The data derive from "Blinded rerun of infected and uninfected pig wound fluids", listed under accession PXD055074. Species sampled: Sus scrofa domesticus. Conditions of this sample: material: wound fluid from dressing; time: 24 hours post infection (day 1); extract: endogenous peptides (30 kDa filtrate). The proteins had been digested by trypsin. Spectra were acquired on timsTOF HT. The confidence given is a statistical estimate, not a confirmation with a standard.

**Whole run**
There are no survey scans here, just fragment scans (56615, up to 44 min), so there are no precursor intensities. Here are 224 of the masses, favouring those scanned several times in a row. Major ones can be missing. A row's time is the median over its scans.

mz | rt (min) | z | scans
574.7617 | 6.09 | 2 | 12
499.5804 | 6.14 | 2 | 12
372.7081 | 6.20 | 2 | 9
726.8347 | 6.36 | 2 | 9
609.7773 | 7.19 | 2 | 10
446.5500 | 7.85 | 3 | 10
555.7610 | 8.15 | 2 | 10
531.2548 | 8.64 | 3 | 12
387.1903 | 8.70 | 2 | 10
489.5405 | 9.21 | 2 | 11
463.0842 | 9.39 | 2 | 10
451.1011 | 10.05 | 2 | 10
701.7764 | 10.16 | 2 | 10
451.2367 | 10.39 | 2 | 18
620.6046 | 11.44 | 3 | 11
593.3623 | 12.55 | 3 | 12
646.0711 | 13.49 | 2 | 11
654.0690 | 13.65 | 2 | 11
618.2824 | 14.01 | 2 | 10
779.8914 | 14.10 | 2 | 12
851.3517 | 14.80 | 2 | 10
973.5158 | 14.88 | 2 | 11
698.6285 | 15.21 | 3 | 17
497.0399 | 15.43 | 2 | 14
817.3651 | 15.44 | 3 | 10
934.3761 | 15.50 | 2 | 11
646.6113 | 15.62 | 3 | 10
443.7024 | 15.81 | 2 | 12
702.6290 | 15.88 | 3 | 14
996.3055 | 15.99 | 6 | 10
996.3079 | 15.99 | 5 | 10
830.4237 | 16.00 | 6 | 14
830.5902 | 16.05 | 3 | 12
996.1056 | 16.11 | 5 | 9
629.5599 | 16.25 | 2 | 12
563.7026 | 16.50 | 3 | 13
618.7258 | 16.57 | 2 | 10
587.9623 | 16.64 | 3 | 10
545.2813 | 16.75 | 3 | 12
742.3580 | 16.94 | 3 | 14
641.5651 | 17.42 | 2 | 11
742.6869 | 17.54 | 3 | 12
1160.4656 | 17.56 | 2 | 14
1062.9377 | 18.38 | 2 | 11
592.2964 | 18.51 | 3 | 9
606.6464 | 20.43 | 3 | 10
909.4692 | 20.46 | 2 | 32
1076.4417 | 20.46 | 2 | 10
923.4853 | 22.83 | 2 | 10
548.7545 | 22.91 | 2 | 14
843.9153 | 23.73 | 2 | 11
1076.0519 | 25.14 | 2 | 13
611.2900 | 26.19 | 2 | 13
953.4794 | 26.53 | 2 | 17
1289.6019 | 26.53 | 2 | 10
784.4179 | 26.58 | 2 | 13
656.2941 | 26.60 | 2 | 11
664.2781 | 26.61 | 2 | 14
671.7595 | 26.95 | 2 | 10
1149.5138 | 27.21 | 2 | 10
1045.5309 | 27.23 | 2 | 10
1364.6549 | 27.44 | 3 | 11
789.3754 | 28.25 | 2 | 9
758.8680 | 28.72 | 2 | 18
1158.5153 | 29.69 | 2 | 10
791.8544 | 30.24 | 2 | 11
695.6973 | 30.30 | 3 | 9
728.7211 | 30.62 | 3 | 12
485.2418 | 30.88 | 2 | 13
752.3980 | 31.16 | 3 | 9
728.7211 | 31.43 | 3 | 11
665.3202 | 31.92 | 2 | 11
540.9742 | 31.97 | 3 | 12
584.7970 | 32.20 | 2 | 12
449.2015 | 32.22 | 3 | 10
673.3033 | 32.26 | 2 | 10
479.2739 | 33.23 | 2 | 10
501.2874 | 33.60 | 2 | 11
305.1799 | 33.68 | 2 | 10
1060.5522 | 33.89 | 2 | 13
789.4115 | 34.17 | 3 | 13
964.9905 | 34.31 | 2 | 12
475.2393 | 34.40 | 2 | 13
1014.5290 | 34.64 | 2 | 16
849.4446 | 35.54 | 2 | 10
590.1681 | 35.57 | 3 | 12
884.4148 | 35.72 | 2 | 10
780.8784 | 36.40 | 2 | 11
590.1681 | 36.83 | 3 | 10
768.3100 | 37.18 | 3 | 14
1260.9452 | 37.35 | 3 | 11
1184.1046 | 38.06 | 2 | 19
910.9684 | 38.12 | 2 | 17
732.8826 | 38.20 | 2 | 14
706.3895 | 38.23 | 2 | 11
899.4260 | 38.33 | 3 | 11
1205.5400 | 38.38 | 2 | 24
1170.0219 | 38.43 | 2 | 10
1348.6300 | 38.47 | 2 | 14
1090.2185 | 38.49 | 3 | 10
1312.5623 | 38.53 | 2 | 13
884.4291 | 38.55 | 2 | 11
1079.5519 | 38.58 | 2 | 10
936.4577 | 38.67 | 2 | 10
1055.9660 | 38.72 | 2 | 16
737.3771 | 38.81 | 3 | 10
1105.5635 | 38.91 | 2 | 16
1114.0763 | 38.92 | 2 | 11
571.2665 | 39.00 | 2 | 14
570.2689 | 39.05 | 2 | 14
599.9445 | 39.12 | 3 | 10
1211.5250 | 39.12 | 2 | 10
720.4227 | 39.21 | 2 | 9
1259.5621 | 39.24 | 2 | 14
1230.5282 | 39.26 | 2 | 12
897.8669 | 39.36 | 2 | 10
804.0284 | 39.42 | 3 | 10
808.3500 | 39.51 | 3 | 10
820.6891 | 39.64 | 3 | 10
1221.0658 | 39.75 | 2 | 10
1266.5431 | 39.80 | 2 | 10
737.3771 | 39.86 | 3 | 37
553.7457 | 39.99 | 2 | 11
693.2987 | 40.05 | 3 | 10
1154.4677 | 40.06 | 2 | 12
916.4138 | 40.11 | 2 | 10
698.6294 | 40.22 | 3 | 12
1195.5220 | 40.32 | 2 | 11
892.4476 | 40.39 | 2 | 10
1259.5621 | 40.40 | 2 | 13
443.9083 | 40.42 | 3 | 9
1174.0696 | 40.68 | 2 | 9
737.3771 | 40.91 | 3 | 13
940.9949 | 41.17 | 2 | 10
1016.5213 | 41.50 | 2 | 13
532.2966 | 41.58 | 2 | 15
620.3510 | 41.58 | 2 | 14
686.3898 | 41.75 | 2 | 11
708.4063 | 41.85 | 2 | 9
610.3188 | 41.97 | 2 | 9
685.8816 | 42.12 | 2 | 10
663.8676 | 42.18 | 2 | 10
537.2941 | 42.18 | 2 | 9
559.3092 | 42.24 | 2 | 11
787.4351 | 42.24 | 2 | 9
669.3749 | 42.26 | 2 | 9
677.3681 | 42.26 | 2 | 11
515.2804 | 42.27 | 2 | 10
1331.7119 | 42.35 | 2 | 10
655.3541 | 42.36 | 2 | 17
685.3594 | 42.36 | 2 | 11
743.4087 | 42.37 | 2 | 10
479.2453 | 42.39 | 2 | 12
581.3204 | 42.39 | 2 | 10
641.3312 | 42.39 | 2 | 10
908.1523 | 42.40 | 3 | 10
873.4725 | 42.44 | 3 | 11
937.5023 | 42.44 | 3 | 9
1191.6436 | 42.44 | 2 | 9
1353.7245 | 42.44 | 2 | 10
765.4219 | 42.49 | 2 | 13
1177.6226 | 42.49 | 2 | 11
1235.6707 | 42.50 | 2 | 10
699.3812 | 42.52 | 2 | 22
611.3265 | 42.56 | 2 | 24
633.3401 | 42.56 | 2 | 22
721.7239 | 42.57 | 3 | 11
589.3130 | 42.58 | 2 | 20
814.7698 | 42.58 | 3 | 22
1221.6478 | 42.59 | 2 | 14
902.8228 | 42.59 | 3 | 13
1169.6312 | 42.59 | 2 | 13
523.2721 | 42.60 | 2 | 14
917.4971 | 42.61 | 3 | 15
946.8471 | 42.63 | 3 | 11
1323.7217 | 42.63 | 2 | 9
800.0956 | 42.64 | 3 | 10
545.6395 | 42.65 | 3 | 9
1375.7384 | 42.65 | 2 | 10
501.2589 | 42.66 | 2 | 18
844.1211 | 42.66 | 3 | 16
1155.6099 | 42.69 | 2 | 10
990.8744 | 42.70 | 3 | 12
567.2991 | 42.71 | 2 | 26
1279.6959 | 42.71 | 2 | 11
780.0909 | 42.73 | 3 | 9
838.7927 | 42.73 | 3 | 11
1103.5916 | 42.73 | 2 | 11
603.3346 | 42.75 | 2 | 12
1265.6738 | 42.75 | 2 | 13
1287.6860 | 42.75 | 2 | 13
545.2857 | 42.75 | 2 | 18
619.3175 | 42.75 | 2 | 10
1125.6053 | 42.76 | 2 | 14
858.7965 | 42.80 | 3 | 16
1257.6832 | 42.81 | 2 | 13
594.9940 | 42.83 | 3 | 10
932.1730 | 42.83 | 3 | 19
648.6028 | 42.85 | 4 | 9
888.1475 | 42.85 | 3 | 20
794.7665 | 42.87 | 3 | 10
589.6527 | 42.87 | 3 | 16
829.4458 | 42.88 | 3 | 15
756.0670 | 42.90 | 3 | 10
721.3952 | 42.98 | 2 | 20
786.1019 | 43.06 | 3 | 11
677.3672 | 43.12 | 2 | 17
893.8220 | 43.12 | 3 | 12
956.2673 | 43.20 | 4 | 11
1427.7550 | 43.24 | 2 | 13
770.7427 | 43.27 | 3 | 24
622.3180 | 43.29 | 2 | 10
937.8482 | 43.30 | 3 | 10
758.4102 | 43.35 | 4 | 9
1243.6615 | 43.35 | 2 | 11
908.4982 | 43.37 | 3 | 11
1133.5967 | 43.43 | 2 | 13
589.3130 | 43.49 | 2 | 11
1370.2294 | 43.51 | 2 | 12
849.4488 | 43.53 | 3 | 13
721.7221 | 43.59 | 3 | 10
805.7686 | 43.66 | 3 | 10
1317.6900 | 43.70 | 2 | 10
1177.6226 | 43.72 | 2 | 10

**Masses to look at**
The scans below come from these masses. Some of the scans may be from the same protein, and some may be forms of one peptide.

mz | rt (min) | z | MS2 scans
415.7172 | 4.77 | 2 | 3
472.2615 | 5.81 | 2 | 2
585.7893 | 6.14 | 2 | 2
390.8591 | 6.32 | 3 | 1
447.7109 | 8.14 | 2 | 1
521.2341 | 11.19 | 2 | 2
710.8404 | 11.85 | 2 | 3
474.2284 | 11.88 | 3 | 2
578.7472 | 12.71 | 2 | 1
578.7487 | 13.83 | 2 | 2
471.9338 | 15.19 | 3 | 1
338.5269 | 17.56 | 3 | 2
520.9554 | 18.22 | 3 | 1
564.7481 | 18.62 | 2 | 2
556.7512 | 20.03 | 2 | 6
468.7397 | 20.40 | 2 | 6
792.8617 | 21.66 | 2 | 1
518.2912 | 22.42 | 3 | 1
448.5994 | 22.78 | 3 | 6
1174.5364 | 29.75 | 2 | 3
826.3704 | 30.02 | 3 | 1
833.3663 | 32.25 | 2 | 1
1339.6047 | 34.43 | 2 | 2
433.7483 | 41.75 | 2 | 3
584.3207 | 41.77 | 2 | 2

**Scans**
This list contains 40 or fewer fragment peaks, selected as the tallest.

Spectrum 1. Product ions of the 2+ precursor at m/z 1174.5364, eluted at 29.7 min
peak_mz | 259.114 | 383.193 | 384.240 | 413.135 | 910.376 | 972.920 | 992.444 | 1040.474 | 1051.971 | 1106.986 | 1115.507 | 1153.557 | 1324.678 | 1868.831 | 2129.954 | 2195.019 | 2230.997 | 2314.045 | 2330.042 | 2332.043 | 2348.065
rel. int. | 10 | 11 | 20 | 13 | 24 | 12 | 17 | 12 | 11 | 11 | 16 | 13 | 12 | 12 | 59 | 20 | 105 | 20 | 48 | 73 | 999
Call: RNLPSDNQDLGLDGQEDDFTV [90%]
Source protein: Serglycin (SRGN, A0A0B8RT48)
Fragment assignments: {"2348.065": "p", "2230.997": "b20", "2129.954": "b19", "910.376": "y8", "384.240": "b3", "1153.557": "b10", "1040.474": "b9", "1106.986": "b20-H2O++"}

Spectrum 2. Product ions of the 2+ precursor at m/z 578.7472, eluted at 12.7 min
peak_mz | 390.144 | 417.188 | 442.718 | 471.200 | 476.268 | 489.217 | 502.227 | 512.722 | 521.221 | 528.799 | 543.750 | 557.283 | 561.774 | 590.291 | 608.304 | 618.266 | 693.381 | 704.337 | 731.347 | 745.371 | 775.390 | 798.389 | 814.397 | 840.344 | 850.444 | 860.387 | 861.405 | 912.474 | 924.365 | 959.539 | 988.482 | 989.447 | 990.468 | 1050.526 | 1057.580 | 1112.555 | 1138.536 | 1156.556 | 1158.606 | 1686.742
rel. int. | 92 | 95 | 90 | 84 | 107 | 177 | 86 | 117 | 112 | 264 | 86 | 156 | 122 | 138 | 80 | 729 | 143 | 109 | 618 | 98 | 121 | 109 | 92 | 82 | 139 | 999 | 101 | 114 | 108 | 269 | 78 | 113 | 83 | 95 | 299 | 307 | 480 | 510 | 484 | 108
Call: DHHVEIEYD [95%]
Source protein: Fibrinogen gamma chain (FGG, A0A8D0SAB4)
Fragment assignments: {"860.387": "b7", "618.266": "b5", "731.347": "b6", "489.217": "b4", "521.221": "y4-H2O"}

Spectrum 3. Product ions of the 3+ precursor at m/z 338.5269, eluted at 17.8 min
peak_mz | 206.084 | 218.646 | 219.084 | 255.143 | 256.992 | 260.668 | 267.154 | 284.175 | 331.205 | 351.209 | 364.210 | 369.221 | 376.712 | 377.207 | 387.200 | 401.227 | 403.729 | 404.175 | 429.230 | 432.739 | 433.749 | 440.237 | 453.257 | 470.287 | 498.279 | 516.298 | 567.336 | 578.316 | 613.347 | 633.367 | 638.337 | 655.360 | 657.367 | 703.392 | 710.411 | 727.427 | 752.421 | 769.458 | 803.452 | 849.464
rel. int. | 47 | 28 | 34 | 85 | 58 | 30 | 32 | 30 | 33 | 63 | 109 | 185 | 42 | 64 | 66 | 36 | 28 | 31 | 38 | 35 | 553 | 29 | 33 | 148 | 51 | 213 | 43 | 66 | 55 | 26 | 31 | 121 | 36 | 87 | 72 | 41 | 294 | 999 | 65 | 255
Call: FPPRFPPR [98%]
Source protein: Antibacterial protein PR-39 (PR39, P80054)
Fragment assignments: {"769.458": "y6", "433.749": "y7++", "752.421": "y6-NH3", "849.464": "y7-NH3", "516.298": "y4", "369.221": "y3", "470.287": "a4", "655.360": "y5-NH3", "255.143": "y2-NH3", "351.209": "y3-H2O", "498.279": "b4", "376.712": "y6-NH3++", "401.227": "internal-PRF"}

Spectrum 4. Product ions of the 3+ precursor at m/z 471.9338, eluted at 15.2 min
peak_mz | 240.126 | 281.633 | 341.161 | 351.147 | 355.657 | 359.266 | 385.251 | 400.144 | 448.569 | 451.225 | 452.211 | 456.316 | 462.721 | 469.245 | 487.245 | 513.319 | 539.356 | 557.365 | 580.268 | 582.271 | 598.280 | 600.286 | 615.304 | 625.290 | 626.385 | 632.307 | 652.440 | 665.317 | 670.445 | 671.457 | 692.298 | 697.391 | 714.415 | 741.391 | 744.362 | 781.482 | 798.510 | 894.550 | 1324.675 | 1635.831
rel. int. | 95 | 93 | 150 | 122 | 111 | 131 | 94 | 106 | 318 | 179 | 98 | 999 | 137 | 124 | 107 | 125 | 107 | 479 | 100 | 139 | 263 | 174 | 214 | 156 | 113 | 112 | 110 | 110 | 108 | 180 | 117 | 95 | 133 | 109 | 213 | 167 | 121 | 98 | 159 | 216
Call: EKTQEQLTPLVK [99%]
Source protein: Apolipoprotein A-II (APOA2, A0A4X1VK69)
Fragment assignments: {"456.316": "y4", "557.365": "y5", "598.280": "b5-H2O", "744.362": "b6", "781.482": "y7-NH3", "359.266": "y3", "469.245": "b4-H2O", "798.510": "y7", "652.440": "y6-H2O", "670.445": "y6", "487.245": "b4", "539.356": "y5-H2O"}

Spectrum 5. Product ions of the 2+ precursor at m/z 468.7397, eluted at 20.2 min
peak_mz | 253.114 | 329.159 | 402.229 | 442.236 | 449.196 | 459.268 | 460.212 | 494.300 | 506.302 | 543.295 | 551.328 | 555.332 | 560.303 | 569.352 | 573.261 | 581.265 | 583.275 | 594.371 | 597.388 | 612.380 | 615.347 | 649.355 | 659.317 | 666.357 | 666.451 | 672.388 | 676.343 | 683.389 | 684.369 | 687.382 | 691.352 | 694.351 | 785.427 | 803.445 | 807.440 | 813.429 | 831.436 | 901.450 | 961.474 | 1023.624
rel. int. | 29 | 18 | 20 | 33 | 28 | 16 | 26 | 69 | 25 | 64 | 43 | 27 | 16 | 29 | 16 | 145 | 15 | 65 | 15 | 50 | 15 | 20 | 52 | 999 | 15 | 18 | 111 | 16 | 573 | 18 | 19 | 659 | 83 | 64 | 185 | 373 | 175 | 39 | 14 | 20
Call: ELEQAIFS [90%]
Source protein: Unconventional myosin-IXa (A0A8D1UIX7)
Fragment assignments: {"666.357": "b6-H2O", "694.351": "y6", "684.369": "b6", "813.429": "b7-H2O", "807.440": "y7", "831.436": "b7", "676.343": "y6-H2O", "803.445": "a7", "442.236": "internal-LEQA"}

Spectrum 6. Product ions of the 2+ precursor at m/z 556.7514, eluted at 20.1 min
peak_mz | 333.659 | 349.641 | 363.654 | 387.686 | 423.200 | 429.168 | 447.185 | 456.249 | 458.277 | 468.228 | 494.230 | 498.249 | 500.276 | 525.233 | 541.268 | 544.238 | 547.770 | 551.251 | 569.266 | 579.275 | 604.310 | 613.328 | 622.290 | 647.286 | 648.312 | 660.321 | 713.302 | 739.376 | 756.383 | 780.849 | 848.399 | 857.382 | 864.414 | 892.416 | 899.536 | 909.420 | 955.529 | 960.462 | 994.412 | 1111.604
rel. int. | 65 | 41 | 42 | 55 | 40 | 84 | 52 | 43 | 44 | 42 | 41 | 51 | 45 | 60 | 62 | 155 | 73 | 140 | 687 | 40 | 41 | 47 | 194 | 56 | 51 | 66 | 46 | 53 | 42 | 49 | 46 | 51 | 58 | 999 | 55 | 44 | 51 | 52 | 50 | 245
Call: no confident match

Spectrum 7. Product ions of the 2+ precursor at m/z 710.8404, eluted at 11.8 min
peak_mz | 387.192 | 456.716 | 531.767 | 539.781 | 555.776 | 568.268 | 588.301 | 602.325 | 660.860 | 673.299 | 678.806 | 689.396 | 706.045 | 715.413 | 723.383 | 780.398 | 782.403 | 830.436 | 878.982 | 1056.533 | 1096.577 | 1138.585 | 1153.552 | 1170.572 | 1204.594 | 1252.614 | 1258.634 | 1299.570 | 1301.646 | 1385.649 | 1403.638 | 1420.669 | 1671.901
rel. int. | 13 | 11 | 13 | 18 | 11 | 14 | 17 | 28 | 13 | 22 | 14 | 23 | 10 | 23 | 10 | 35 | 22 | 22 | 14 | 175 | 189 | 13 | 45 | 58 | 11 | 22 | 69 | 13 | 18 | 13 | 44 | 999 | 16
Call: SYNPEDLSKPDR [99%]
Source protein: Fibrinogen gamma chain (FGG, A0A8D0SAB4)
Fragment assignments: {"1420.669": "p", "1056.533": "y9", "1170.572": "y10", "1153.552": "y10-NH3", "602.325": "y5", "715.413": "y6", "830.436": "y7"}

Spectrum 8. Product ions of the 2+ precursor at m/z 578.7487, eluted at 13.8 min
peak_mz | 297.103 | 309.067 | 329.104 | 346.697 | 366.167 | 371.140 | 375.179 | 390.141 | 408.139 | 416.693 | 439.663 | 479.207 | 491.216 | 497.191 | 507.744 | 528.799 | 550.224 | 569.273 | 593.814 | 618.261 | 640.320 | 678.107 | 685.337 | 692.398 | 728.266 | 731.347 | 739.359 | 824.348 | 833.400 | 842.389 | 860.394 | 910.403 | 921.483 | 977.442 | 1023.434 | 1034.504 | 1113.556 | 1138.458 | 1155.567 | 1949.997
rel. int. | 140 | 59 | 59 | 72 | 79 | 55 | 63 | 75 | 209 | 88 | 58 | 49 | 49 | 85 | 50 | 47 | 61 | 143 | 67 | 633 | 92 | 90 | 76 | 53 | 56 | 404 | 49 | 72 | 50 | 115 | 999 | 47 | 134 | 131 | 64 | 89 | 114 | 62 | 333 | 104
The same precursor as scan 2. Shared peaks include scan 2's b5, b6 and b7.
Call: DHHVEIEYD [95%]
Source protein: Fibrinogen gamma chain (FGG, A0A8D0SAB4)
Fragment assignments: {"860.394": "b7", "618.261": "b5", "731.347": "b6", "408.139": "y3-H2O", "297.103": "y2", "842.389": "b7-H2O", "1023.434": "b8"}

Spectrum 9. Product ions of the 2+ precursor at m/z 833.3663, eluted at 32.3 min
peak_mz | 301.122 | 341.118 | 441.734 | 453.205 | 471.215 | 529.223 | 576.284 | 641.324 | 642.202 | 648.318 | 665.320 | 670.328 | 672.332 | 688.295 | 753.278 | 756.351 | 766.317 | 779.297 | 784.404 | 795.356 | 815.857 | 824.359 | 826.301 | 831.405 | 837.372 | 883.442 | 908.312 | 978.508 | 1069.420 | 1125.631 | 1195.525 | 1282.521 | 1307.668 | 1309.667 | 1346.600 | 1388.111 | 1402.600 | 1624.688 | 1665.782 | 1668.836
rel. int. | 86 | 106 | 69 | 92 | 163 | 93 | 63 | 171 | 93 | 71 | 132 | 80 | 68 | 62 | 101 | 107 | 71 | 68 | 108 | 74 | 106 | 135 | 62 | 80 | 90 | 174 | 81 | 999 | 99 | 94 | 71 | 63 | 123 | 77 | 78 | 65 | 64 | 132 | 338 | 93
Call: NQDLGLDGQEDDFTV [60%]
Source protein: Serglycin (SRGN, A0A0B8RT48), if the peptide is right
Fragment assignments: {"641.324": "b6", "471.215": "b4", "824.359": "p-H2O++", "756.351": "b7", "453.205": "b4-H2O", "795.356": "b8-H2O", "1195.525": "y11", "1282.521": "b12-H2O"}

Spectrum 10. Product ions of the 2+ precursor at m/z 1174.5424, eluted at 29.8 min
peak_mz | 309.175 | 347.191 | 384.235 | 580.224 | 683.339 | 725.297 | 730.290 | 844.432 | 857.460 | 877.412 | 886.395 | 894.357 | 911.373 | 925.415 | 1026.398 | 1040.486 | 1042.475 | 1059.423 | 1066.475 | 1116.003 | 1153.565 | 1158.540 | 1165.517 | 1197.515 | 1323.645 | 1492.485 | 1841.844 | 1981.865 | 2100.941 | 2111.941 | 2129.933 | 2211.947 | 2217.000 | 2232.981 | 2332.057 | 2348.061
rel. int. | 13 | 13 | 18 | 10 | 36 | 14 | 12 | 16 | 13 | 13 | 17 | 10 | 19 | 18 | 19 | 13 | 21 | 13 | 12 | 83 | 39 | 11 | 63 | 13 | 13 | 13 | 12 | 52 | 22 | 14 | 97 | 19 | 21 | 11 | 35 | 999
The same precursor as scan 1 and at about the same time. Shared peaks include scan 1's b3, b9, b10 and b19.
Call: RNLPSDNQDLGLDGQEDDFTV [90%]
Source protein: Serglycin (SRGN, A0A0B8RT48)
Fragment assignments: {"2348.061": "p", "2129.933": "b19", "1116.003": "b20++", "1165.517": "p-H2O++", "1153.565": "b10", "683.339": "b6", "925.415": "b17-H2O++", "384.235": "b3", "725.297": "y6", "2111.941": "b19-H2O", "1040.486": "b9", "1323.645": "b12"}

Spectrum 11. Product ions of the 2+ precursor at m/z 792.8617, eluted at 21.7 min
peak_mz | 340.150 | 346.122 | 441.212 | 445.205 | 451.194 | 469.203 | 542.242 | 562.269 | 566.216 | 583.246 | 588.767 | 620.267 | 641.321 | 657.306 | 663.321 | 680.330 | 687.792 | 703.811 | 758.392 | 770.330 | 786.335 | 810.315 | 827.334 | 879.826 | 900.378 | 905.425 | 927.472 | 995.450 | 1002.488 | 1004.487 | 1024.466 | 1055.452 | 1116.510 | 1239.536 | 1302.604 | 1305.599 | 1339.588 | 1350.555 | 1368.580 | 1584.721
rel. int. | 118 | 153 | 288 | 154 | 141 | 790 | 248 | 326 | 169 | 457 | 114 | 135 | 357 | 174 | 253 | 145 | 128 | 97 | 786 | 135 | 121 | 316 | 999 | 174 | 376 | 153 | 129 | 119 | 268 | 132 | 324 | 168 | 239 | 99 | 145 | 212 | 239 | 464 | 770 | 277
Call: GGPQENPM[Oxidation]PVTDEVV [98%]
Source protein: Cytochrome b-245 light chain (CYBA, A0A0B8RVY9)
Fragment assignments: {"827.334": "b8", "469.203": "b5", "758.392": "y7", "1368.580": "b13", "1350.555": "b13-H2O", "583.246": "b6", "562.269": "y5", "810.315": "b8-NH3", "441.212": "a5", "1584.721": "p", "1002.488": "y9", "542.242": "internal-PVTDE", "1116.510": "y10", "566.216": "b6-NH3", "346.122": "internal-TDE", "905.425": "y8", "451.194": "b5-H2O", "1239.536": "b12"}

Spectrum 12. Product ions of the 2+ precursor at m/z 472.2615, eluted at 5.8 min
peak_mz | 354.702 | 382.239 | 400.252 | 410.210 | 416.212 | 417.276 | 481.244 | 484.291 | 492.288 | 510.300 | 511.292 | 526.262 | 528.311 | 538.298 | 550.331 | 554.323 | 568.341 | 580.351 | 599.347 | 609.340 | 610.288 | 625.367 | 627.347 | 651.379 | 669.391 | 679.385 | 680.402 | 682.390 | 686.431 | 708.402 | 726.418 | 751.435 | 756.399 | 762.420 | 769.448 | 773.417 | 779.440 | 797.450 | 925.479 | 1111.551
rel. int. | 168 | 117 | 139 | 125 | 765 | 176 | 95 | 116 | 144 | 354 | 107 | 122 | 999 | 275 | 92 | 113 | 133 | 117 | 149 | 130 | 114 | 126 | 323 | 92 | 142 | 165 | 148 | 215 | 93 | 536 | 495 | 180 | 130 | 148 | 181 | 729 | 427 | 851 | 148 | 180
Call: GLKTQPTAQ [99%]
Source protein: Apolipoprotein A-II (APOA2, A0A4X1VK69)
Fragment assignments: {"528.311": "b5", "797.450": "b8", "416.212": "y4", "773.417": "y7", "708.402": "b7-H2O", "726.418": "b7", "779.440": "b8-H2O", "510.300": "b5-H2O", "354.702": "b7-H2O++", "400.252": "b4", "756.399": "y7-NH3", "625.367": "b6", "526.262": "y5-H2O", "382.239": "b4-H2O", "511.292": "b5-NH3"}

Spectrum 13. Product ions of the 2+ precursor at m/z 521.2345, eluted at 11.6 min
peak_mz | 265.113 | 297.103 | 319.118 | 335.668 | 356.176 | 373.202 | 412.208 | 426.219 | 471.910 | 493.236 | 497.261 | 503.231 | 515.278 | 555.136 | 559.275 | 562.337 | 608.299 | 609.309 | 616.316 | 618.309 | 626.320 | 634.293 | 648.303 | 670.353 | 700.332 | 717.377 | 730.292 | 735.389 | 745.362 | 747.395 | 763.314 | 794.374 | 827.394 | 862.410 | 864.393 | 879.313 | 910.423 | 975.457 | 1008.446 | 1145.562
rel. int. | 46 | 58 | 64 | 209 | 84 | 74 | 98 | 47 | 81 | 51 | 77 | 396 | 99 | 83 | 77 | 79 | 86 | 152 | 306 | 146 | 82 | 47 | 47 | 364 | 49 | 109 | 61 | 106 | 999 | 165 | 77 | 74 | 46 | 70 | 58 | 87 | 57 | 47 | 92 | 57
Call: none found

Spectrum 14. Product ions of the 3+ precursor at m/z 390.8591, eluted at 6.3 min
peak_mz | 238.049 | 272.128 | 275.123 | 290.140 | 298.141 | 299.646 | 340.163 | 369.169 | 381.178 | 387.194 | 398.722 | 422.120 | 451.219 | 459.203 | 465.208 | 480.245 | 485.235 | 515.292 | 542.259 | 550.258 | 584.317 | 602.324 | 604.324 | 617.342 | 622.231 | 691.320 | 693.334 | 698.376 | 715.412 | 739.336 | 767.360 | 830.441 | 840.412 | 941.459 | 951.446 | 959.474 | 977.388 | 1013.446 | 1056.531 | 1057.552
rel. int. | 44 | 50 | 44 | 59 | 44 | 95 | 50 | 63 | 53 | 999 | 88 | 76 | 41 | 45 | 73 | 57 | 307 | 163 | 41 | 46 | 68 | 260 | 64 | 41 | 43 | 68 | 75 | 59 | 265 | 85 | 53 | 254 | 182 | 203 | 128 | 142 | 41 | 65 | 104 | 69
Compared with scan 7, the neutral mass is about 250.11 Da lighter. The peaks in common include scan 7's y5, y6, y7 and y9.
Call: NPEDLSKPDR [99%]
Source protein: Fibrinogen gamma chain (FGG, A0A8D0SAB4)
Fragment assignments: {"387.194": "y3", "715.412": "y6", "602.324": "y5", "830.441": "y7", "941.459": "y8-H2O", "515.292": "y4", "959.474": "y8", "1056.531": "y9", "584.317": "y5-H2O", "698.376": "y6-NH3", "480.245": "y8++", "767.360": "b7-NH3"}

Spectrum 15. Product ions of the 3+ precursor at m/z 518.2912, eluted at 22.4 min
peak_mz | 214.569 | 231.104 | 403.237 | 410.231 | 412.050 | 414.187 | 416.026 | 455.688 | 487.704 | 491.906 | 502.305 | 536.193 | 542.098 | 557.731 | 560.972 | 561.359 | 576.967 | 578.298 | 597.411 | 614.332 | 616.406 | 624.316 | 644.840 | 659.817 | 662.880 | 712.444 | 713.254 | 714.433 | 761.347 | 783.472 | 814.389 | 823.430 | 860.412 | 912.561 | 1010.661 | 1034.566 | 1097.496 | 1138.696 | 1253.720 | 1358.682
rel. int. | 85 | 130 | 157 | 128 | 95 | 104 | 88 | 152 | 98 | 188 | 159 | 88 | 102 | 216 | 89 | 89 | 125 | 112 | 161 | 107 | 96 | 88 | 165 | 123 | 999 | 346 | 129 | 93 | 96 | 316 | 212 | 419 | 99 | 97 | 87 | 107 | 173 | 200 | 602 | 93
Call: EVADQVKAPLVLRD [99%]
Source protein: Parkinson disease protein 7 homolog (PARK7, Q0R678)
Fragment assignments: {"662.880": "y12++", "1253.720": "y11", "823.430": "b8-H2O", "712.444": "y6", "783.472": "y7", "1138.696": "y10", "502.305": "y4", "403.237": "y3", "1034.566": "b10-NH3"}

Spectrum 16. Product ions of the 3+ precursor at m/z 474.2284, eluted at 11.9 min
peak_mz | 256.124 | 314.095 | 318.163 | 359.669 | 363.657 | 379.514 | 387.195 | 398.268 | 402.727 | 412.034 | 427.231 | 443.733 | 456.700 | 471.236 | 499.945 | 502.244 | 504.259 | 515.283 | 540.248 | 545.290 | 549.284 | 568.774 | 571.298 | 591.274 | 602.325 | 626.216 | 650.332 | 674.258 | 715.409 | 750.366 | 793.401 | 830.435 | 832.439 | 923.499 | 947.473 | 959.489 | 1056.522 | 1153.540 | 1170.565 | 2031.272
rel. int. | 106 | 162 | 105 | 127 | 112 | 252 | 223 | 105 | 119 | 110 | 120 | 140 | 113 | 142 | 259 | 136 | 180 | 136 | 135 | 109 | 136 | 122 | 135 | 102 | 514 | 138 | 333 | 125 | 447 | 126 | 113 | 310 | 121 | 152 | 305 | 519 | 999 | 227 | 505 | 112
The same neutral mass as scan 7, at another charge and at about the same time. Recurring here: that scan's y5, y6, y7, y9 and y10.
Call: SYNPEDLSKPDR [99%]
Source protein: Fibrinogen gamma chain (FGG, A0A8D0SAB4)
Fragment assignments: {"1056.522": "y9", "959.489": "y8", "602.325": "y5", "1170.565": "y10", "715.409": "y6", "830.435": "y7", "1153.540": "y10-NH3", "387.195": "y3", "471.236": "y8-H2O++"}

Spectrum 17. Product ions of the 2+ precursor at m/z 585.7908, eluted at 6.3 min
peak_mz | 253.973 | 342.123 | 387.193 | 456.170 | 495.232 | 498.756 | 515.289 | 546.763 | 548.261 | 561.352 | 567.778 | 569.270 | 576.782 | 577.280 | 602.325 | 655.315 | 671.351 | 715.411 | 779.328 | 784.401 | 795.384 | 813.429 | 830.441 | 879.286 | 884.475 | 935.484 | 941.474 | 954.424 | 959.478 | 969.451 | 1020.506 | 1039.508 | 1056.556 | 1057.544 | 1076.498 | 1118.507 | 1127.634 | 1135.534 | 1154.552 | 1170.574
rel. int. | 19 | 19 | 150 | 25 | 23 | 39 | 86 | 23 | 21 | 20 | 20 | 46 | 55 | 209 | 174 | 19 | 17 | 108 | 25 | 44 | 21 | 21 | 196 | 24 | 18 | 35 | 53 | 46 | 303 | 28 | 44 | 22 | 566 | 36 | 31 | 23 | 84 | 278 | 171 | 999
Same neutral mass as scan 14, in a different charge state and at about the same time. The peaks in common include that scan's y3, y4, y5, y6, y7 and y8.
Call: NPEDLSKPDR [99%]
Source protein: Fibrinogen gamma chain (FGG, A0A8D0SAB4)
Fragment assignments: {"1170.574": "p", "959.478": "y8", "577.280": "p-NH3++", "830.441": "y7", "602.325": "y5", "387.193": "y3", "715.411": "y6", "515.289": "y4", "576.782": "p-H2O++", "941.474": "y8-H2O", "456.170": "b4", "1039.508": "y9-NH3"}

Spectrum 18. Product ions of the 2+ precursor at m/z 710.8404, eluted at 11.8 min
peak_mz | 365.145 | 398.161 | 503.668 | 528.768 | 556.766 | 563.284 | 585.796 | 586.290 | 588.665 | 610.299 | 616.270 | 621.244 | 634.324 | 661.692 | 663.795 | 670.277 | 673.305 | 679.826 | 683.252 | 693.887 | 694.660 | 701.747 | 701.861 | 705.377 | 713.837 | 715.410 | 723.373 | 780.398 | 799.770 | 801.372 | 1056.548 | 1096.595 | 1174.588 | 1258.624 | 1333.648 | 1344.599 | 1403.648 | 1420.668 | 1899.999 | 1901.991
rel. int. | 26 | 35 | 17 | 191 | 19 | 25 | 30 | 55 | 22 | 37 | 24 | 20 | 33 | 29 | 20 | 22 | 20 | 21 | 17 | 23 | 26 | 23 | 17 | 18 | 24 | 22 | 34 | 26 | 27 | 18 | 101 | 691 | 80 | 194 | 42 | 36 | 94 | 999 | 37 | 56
Call: SYNPEDLSKPDR [55%]
Source protein: Fibrinogen gamma chain (FGG, A0A8D0SAB4), if the peptide is right
Fragment assignments: {"1420.668": "p", "528.768": "y9++", "1056.548": "y9", "1333.648": "y11", "585.796": "y10++", "365.145": "b3", "715.410": "y6"}

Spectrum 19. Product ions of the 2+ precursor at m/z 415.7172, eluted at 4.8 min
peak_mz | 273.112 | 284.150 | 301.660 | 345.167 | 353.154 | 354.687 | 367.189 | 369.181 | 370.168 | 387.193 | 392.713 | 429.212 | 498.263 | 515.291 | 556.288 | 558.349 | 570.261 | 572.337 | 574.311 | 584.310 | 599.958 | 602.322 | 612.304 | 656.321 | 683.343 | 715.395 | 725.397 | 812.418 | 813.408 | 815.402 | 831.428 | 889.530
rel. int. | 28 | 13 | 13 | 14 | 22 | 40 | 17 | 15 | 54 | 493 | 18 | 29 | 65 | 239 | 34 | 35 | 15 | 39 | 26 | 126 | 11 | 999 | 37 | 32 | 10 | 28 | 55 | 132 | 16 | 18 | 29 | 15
Relative to scan 14, this peptide measures about 340.14 Da lighter. Shared peaks include scan 14's y3, y4 and y5.
Call: DLSKPDR [98%]
Source protein: Fibrinogen gamma chain (FGG, A0A8D0SAB4)
Fragment assignments: {"602.322": "y5", "387.193": "y3", "515.291": "y4", "584.310": "y5-H2O", "498.263": "y4-NH3", "370.168": "y3-NH3", "656.321": "b6", "369.181": "y3-H2O"}

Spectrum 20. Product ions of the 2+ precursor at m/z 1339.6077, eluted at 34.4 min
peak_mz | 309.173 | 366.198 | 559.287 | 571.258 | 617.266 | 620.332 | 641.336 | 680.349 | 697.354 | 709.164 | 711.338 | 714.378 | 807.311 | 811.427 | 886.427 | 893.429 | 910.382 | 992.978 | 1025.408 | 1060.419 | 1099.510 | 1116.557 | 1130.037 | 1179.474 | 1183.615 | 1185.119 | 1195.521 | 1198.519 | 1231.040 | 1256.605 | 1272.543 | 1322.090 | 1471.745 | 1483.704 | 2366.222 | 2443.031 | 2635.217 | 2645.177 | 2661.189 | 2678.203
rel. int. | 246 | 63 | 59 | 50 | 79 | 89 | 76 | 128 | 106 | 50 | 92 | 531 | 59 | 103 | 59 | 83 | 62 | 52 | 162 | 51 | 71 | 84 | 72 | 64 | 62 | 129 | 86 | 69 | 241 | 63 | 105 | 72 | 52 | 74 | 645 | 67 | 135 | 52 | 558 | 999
Call: SLERN[Deamidated]LPSDNQDLGLDGQEDDFTV [45%]; alternatively SLER[Deamidated]NLPSDNQDLGLDGQEDDFTV [35%]
Positional isomers that this scan does not fully resolve.
Source protein: Serglycin (SRGN, A0A0B8RT48), if the peptide is right
Fragment assignments (best match): {"2678.203": "p", "714.378": "b6", "1231.040": "y22-NH3++", "1025.408": "y9", "697.354": "b6-NH3", "1272.543": "b23-NH3++", "811.427": "b7", "1195.521": "y11", "1483.704": "b13", "1099.510": "b20++", "2443.031": "b22-NH3", "366.198": "y3", "910.382": "y8"}

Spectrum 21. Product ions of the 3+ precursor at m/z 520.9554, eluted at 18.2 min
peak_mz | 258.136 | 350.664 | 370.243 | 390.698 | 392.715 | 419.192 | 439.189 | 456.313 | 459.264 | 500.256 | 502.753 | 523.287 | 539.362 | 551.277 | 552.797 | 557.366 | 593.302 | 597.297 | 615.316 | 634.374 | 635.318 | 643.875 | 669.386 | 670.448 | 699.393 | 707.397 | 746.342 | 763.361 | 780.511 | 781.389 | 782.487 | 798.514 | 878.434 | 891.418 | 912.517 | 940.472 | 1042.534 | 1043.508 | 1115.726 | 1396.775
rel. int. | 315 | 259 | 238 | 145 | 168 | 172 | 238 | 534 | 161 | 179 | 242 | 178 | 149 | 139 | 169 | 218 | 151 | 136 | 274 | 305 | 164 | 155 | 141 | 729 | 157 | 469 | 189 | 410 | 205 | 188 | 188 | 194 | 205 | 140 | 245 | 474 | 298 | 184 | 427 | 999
Compared with scan 4, the neutral mass is about 147.06 Da heavier. Shared peaks include that scan's y4, y5, y6 and y7. Moved by the same mass: that scan's b6 to 891.418 (b7 here).
Call: FEKTQEQLTPLVK [90%]
Source protein: Apolipoprotein A-II (APOA2, A0A4X1VK69)
Fragment assignments: {"670.448": "y6", "456.313": "y4", "707.397": "y12++", "763.361": "b6", "634.374": "y11-NH3++", "502.753": "b8++", "557.366": "y5", "780.511": "y7-H2O", "798.514": "y7", "746.342": "b6-NH3", "593.302": "b10-NH3++", "539.362": "y5-H2O", "891.418": "b7"}

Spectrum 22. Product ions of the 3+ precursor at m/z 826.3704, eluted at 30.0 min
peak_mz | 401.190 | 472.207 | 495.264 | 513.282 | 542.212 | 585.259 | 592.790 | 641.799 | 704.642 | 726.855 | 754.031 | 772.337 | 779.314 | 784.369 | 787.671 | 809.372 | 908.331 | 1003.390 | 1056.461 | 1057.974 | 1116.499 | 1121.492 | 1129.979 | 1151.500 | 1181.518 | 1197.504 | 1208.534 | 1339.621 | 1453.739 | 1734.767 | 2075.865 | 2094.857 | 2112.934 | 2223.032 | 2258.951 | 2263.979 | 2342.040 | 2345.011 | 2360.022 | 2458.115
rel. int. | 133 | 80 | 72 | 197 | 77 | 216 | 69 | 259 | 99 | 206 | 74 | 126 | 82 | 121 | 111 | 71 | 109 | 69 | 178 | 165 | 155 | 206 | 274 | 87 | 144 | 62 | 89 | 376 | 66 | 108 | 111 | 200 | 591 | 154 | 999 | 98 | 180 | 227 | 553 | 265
Relative to scan 1, the neutral mass is about 129.03 Da heavier. Moved by the same mass: that scan's b3 to 513.282 (b4 here), b19 to 2258.951 (b20 here), b20 to 2360.022 (b21 here).
Call: ERNLPSDNQDLGLDGQEDDFTV [90%]
Source protein: Serglycin (SRGN, A0A0B8RT48)
Fragment assignments: {"2258.951": "b20", "2360.022": "b21", "1339.621": "b12", "1129.979": "b20++", "641.799": "b11++", "585.259": "b10++", "726.855": "b13++", "1121.492": "b20-NH3++", "2094.857": "b19-NH3", "513.282": "b4", "2342.040": "b21-H2O", "1056.461": "b19++", "784.369": "b14++", "1151.500": "b10-H2O", "495.264": "b4-H2O"}

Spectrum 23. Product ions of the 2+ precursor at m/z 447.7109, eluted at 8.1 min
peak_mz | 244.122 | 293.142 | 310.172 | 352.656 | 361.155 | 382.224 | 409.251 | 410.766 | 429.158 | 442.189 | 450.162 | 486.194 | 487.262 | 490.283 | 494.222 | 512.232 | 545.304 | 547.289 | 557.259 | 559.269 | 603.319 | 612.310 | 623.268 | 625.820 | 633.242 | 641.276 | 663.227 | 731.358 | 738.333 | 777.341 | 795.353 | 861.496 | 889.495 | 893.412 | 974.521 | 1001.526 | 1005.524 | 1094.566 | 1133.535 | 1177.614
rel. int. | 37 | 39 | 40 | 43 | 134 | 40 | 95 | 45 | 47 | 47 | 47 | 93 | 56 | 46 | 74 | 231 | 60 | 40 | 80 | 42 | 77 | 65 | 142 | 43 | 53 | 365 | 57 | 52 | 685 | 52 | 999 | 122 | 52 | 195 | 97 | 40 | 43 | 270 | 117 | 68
Call: VGPESDKY [99%]
Source protein: Fibrinogen gamma chain (FGG, A0A8D0SAB4)
Fragment assignments: {"795.353": "y7", "738.333": "y6", "641.276": "y5", "512.232": "y4", "623.268": "y5-H2O", "361.155": "y6-NH3++", "557.259": "internal-PESDK", "494.222": "y4-H2O", "777.341": "y7-H2O", "429.158": "internal-PESD", "310.172": "y2"}

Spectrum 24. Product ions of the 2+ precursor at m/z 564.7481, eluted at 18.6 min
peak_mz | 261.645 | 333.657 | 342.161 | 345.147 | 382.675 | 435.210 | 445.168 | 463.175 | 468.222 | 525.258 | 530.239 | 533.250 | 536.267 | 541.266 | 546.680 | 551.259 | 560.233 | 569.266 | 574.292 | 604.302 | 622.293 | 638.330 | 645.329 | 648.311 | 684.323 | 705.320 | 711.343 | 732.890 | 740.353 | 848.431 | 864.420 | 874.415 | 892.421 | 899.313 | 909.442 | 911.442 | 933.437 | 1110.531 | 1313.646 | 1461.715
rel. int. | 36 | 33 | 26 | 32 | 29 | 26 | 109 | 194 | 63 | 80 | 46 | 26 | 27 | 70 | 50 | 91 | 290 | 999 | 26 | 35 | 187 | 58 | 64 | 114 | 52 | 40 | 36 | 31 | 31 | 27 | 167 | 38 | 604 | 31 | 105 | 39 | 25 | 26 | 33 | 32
Call: no reliable match

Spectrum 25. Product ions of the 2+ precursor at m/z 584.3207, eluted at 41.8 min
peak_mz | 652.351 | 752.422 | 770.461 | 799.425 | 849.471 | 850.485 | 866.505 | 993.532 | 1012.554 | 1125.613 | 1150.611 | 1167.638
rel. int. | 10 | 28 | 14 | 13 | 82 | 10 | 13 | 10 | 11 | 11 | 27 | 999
Call: PGFPPRFPPR [90%]
Source protein: Antibacterial protein PR-39 (PR39, P80054)
Fragment assignments: {"1167.638": "p", "849.471": "y7-NH3", "752.422": "y6-NH3", "866.505": "y7", "799.425": "b7", "993.532": "b9", "652.351": "b6"}

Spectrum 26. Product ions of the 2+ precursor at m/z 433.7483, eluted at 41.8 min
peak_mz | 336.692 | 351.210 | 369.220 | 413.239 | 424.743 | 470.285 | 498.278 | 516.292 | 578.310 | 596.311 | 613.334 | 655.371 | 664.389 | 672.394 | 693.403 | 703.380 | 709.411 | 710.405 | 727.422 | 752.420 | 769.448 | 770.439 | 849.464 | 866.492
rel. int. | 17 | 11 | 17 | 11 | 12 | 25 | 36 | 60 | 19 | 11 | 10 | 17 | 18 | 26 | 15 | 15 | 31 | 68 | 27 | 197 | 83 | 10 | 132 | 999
Against scan 3, the neutral mass is about 147.08 Da lighter. Recurring here: that scan's y3, y4 and y6. Moved by the same mass: scan 3's b4 to 351.210 (b3 here).
Call: PPRFPPR [99%]
Source protein: Antibacterial protein PR-39 (PR39, P80054)
Fragment assignments: {"866.492": "p", "752.420": "y6-NH3", "769.448": "y6", "516.292": "y4", "498.278": "b4", "672.394": "y5", "470.285": "a4", "578.310": "b5-NH3", "369.220": "y3", "655.371": "y5-NH3", "424.743": "p-H2O++", "351.210": "b3"}

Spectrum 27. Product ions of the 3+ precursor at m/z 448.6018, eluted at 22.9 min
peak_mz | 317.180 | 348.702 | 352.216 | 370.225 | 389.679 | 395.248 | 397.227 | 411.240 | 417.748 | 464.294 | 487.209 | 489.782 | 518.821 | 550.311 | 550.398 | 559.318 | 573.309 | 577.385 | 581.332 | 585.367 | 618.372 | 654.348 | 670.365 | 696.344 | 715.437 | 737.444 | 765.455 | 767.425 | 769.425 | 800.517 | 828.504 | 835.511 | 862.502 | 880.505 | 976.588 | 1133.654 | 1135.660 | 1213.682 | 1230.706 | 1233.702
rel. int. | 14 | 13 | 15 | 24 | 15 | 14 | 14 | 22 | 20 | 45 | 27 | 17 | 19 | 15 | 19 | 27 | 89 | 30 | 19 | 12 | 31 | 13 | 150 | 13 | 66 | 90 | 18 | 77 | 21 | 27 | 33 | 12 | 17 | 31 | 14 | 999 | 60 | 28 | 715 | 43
Call: LPPRIPPGFPPR [99%]
Source protein: Antibacterial protein PR-39 (PR39, P80054)
Fragment assignments: {"1133.654": "y10", "1230.706": "y11", "670.365": "y6", "573.309": "y5", "767.425": "y7", "464.294": "b4", "828.504": "b8", "880.505": "y8", "618.372": "internal-PRIPPG", "577.385": "b5", "1213.682": "y11-NH3", "800.517": "a8"}

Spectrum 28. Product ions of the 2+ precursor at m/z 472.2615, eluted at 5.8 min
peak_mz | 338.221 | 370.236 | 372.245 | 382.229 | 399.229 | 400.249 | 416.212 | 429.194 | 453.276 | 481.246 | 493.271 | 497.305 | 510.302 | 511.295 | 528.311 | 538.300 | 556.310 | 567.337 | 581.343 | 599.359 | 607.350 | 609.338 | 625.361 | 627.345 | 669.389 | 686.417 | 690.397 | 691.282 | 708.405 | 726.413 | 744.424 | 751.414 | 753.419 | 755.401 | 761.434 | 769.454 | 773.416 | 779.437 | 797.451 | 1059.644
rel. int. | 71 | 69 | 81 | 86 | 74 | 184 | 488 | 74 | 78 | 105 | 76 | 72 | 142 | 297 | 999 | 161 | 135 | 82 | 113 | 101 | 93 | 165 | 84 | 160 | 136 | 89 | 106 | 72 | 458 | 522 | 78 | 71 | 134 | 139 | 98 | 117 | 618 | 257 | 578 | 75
Same precursor as scan 12 and at about the same time. The peaks in common include scan 12's b4, b5, b6, b7, b8, y4 and y7.
Call: GLKTQPTAQ [99%]
Source protein: Apolipoprotein A-II (APOA2, A0A4X1VK69)
Fragment assignments: {"528.311": "b5", "773.416": "y7", "797.451": "b8", "726.413": "b7", "416.212": "y4", "708.405": "b7-H2O", "779.437": "b8-H2O", "400.249": "b4", "510.302": "b5-H2O", "755.401": "y7-H2O", "769.454": "a8", "607.350": "b6-H2O", "625.361": "b6", "399.229": "b8++"}

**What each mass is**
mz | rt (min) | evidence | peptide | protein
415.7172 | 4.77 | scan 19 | DLSKPDR | FGG
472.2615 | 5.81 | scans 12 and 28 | GLKTQPTAQ | APOA2
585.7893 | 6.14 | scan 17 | NPEDLSKPDR | FGG
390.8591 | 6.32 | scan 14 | NPEDLSKPDR | FGG
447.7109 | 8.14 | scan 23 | VGPESDKY | FGG
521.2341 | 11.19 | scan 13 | no label | -
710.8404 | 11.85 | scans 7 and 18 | SYNPEDLSKPDR | FGG
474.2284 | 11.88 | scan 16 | SYNPEDLSKPDR | FGG
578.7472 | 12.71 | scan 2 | DHHVEIEYD | FGG
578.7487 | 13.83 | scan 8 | DHHVEIEYD | FGG
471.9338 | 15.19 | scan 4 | EKTQEQLTPLVK | APOA2
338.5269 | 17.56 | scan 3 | FPPRFPPR | PR39
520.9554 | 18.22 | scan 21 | FEKTQEQLTPLVK | APOA2
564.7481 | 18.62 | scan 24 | no label | -
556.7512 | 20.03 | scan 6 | no label | -
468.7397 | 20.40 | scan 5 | ELEQAIFS | Unconventional myosin-IXa (A0A8D1UIX7)
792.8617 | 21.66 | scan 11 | GGPQENPM[Oxidation]PVTDEVV | CYBA
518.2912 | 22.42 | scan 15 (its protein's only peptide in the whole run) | EVADQVKAPLVLRD | PARK7 (rests on one peptide)
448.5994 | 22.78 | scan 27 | LPPRIPPGFPPR | PR39
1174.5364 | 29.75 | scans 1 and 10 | RNLPSDNQDLGLDGQEDDFTV | SRGN
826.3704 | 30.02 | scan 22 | ERNLPSDNQDLGLDGQEDDFTV | SRGN
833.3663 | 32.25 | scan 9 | NQDLGLDGQEDDFTV (uncertain) | SRGN, if the peptide is right
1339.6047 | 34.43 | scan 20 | SLERN[Deamidated]LPSDNQDLGLDGQEDDFTV (only a guess) | SRGN, if the peptide is right
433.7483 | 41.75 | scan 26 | PPRFPPR | PR39
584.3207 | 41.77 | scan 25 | PGFPPRFPPR | PR39

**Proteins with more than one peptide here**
- Scans 1, 10 and 22: 2 peptides of Serglycin (SRGN, A0A0B8RT48). These scans cover residues 130-151 of its 151 residues. Scans 9 and 20 may belong here too.
- Scans 2, 7, 8, 14, 16, 17, 19 and 23: 5 peptides of Fibrinogen gamma chain (FGG, A0A8D0SAB4). These scans cover residues 94-105, 294-301 and 438-446 of its 451 residues. Scan 18 may belong here too.
- Scans 3, 25, 26 and 27: 4 peptides of Antibacterial protein PR-39 (PR39, P80054). These scans cover residues 152-167 of its 172 residues.
- Scans 4, 12, 21 and 28: 3 peptides of Apolipoprotein A-II (APOA2, A0A4X1VK69). These scans cover residues 65-77 and 92-100 of its 100 residues.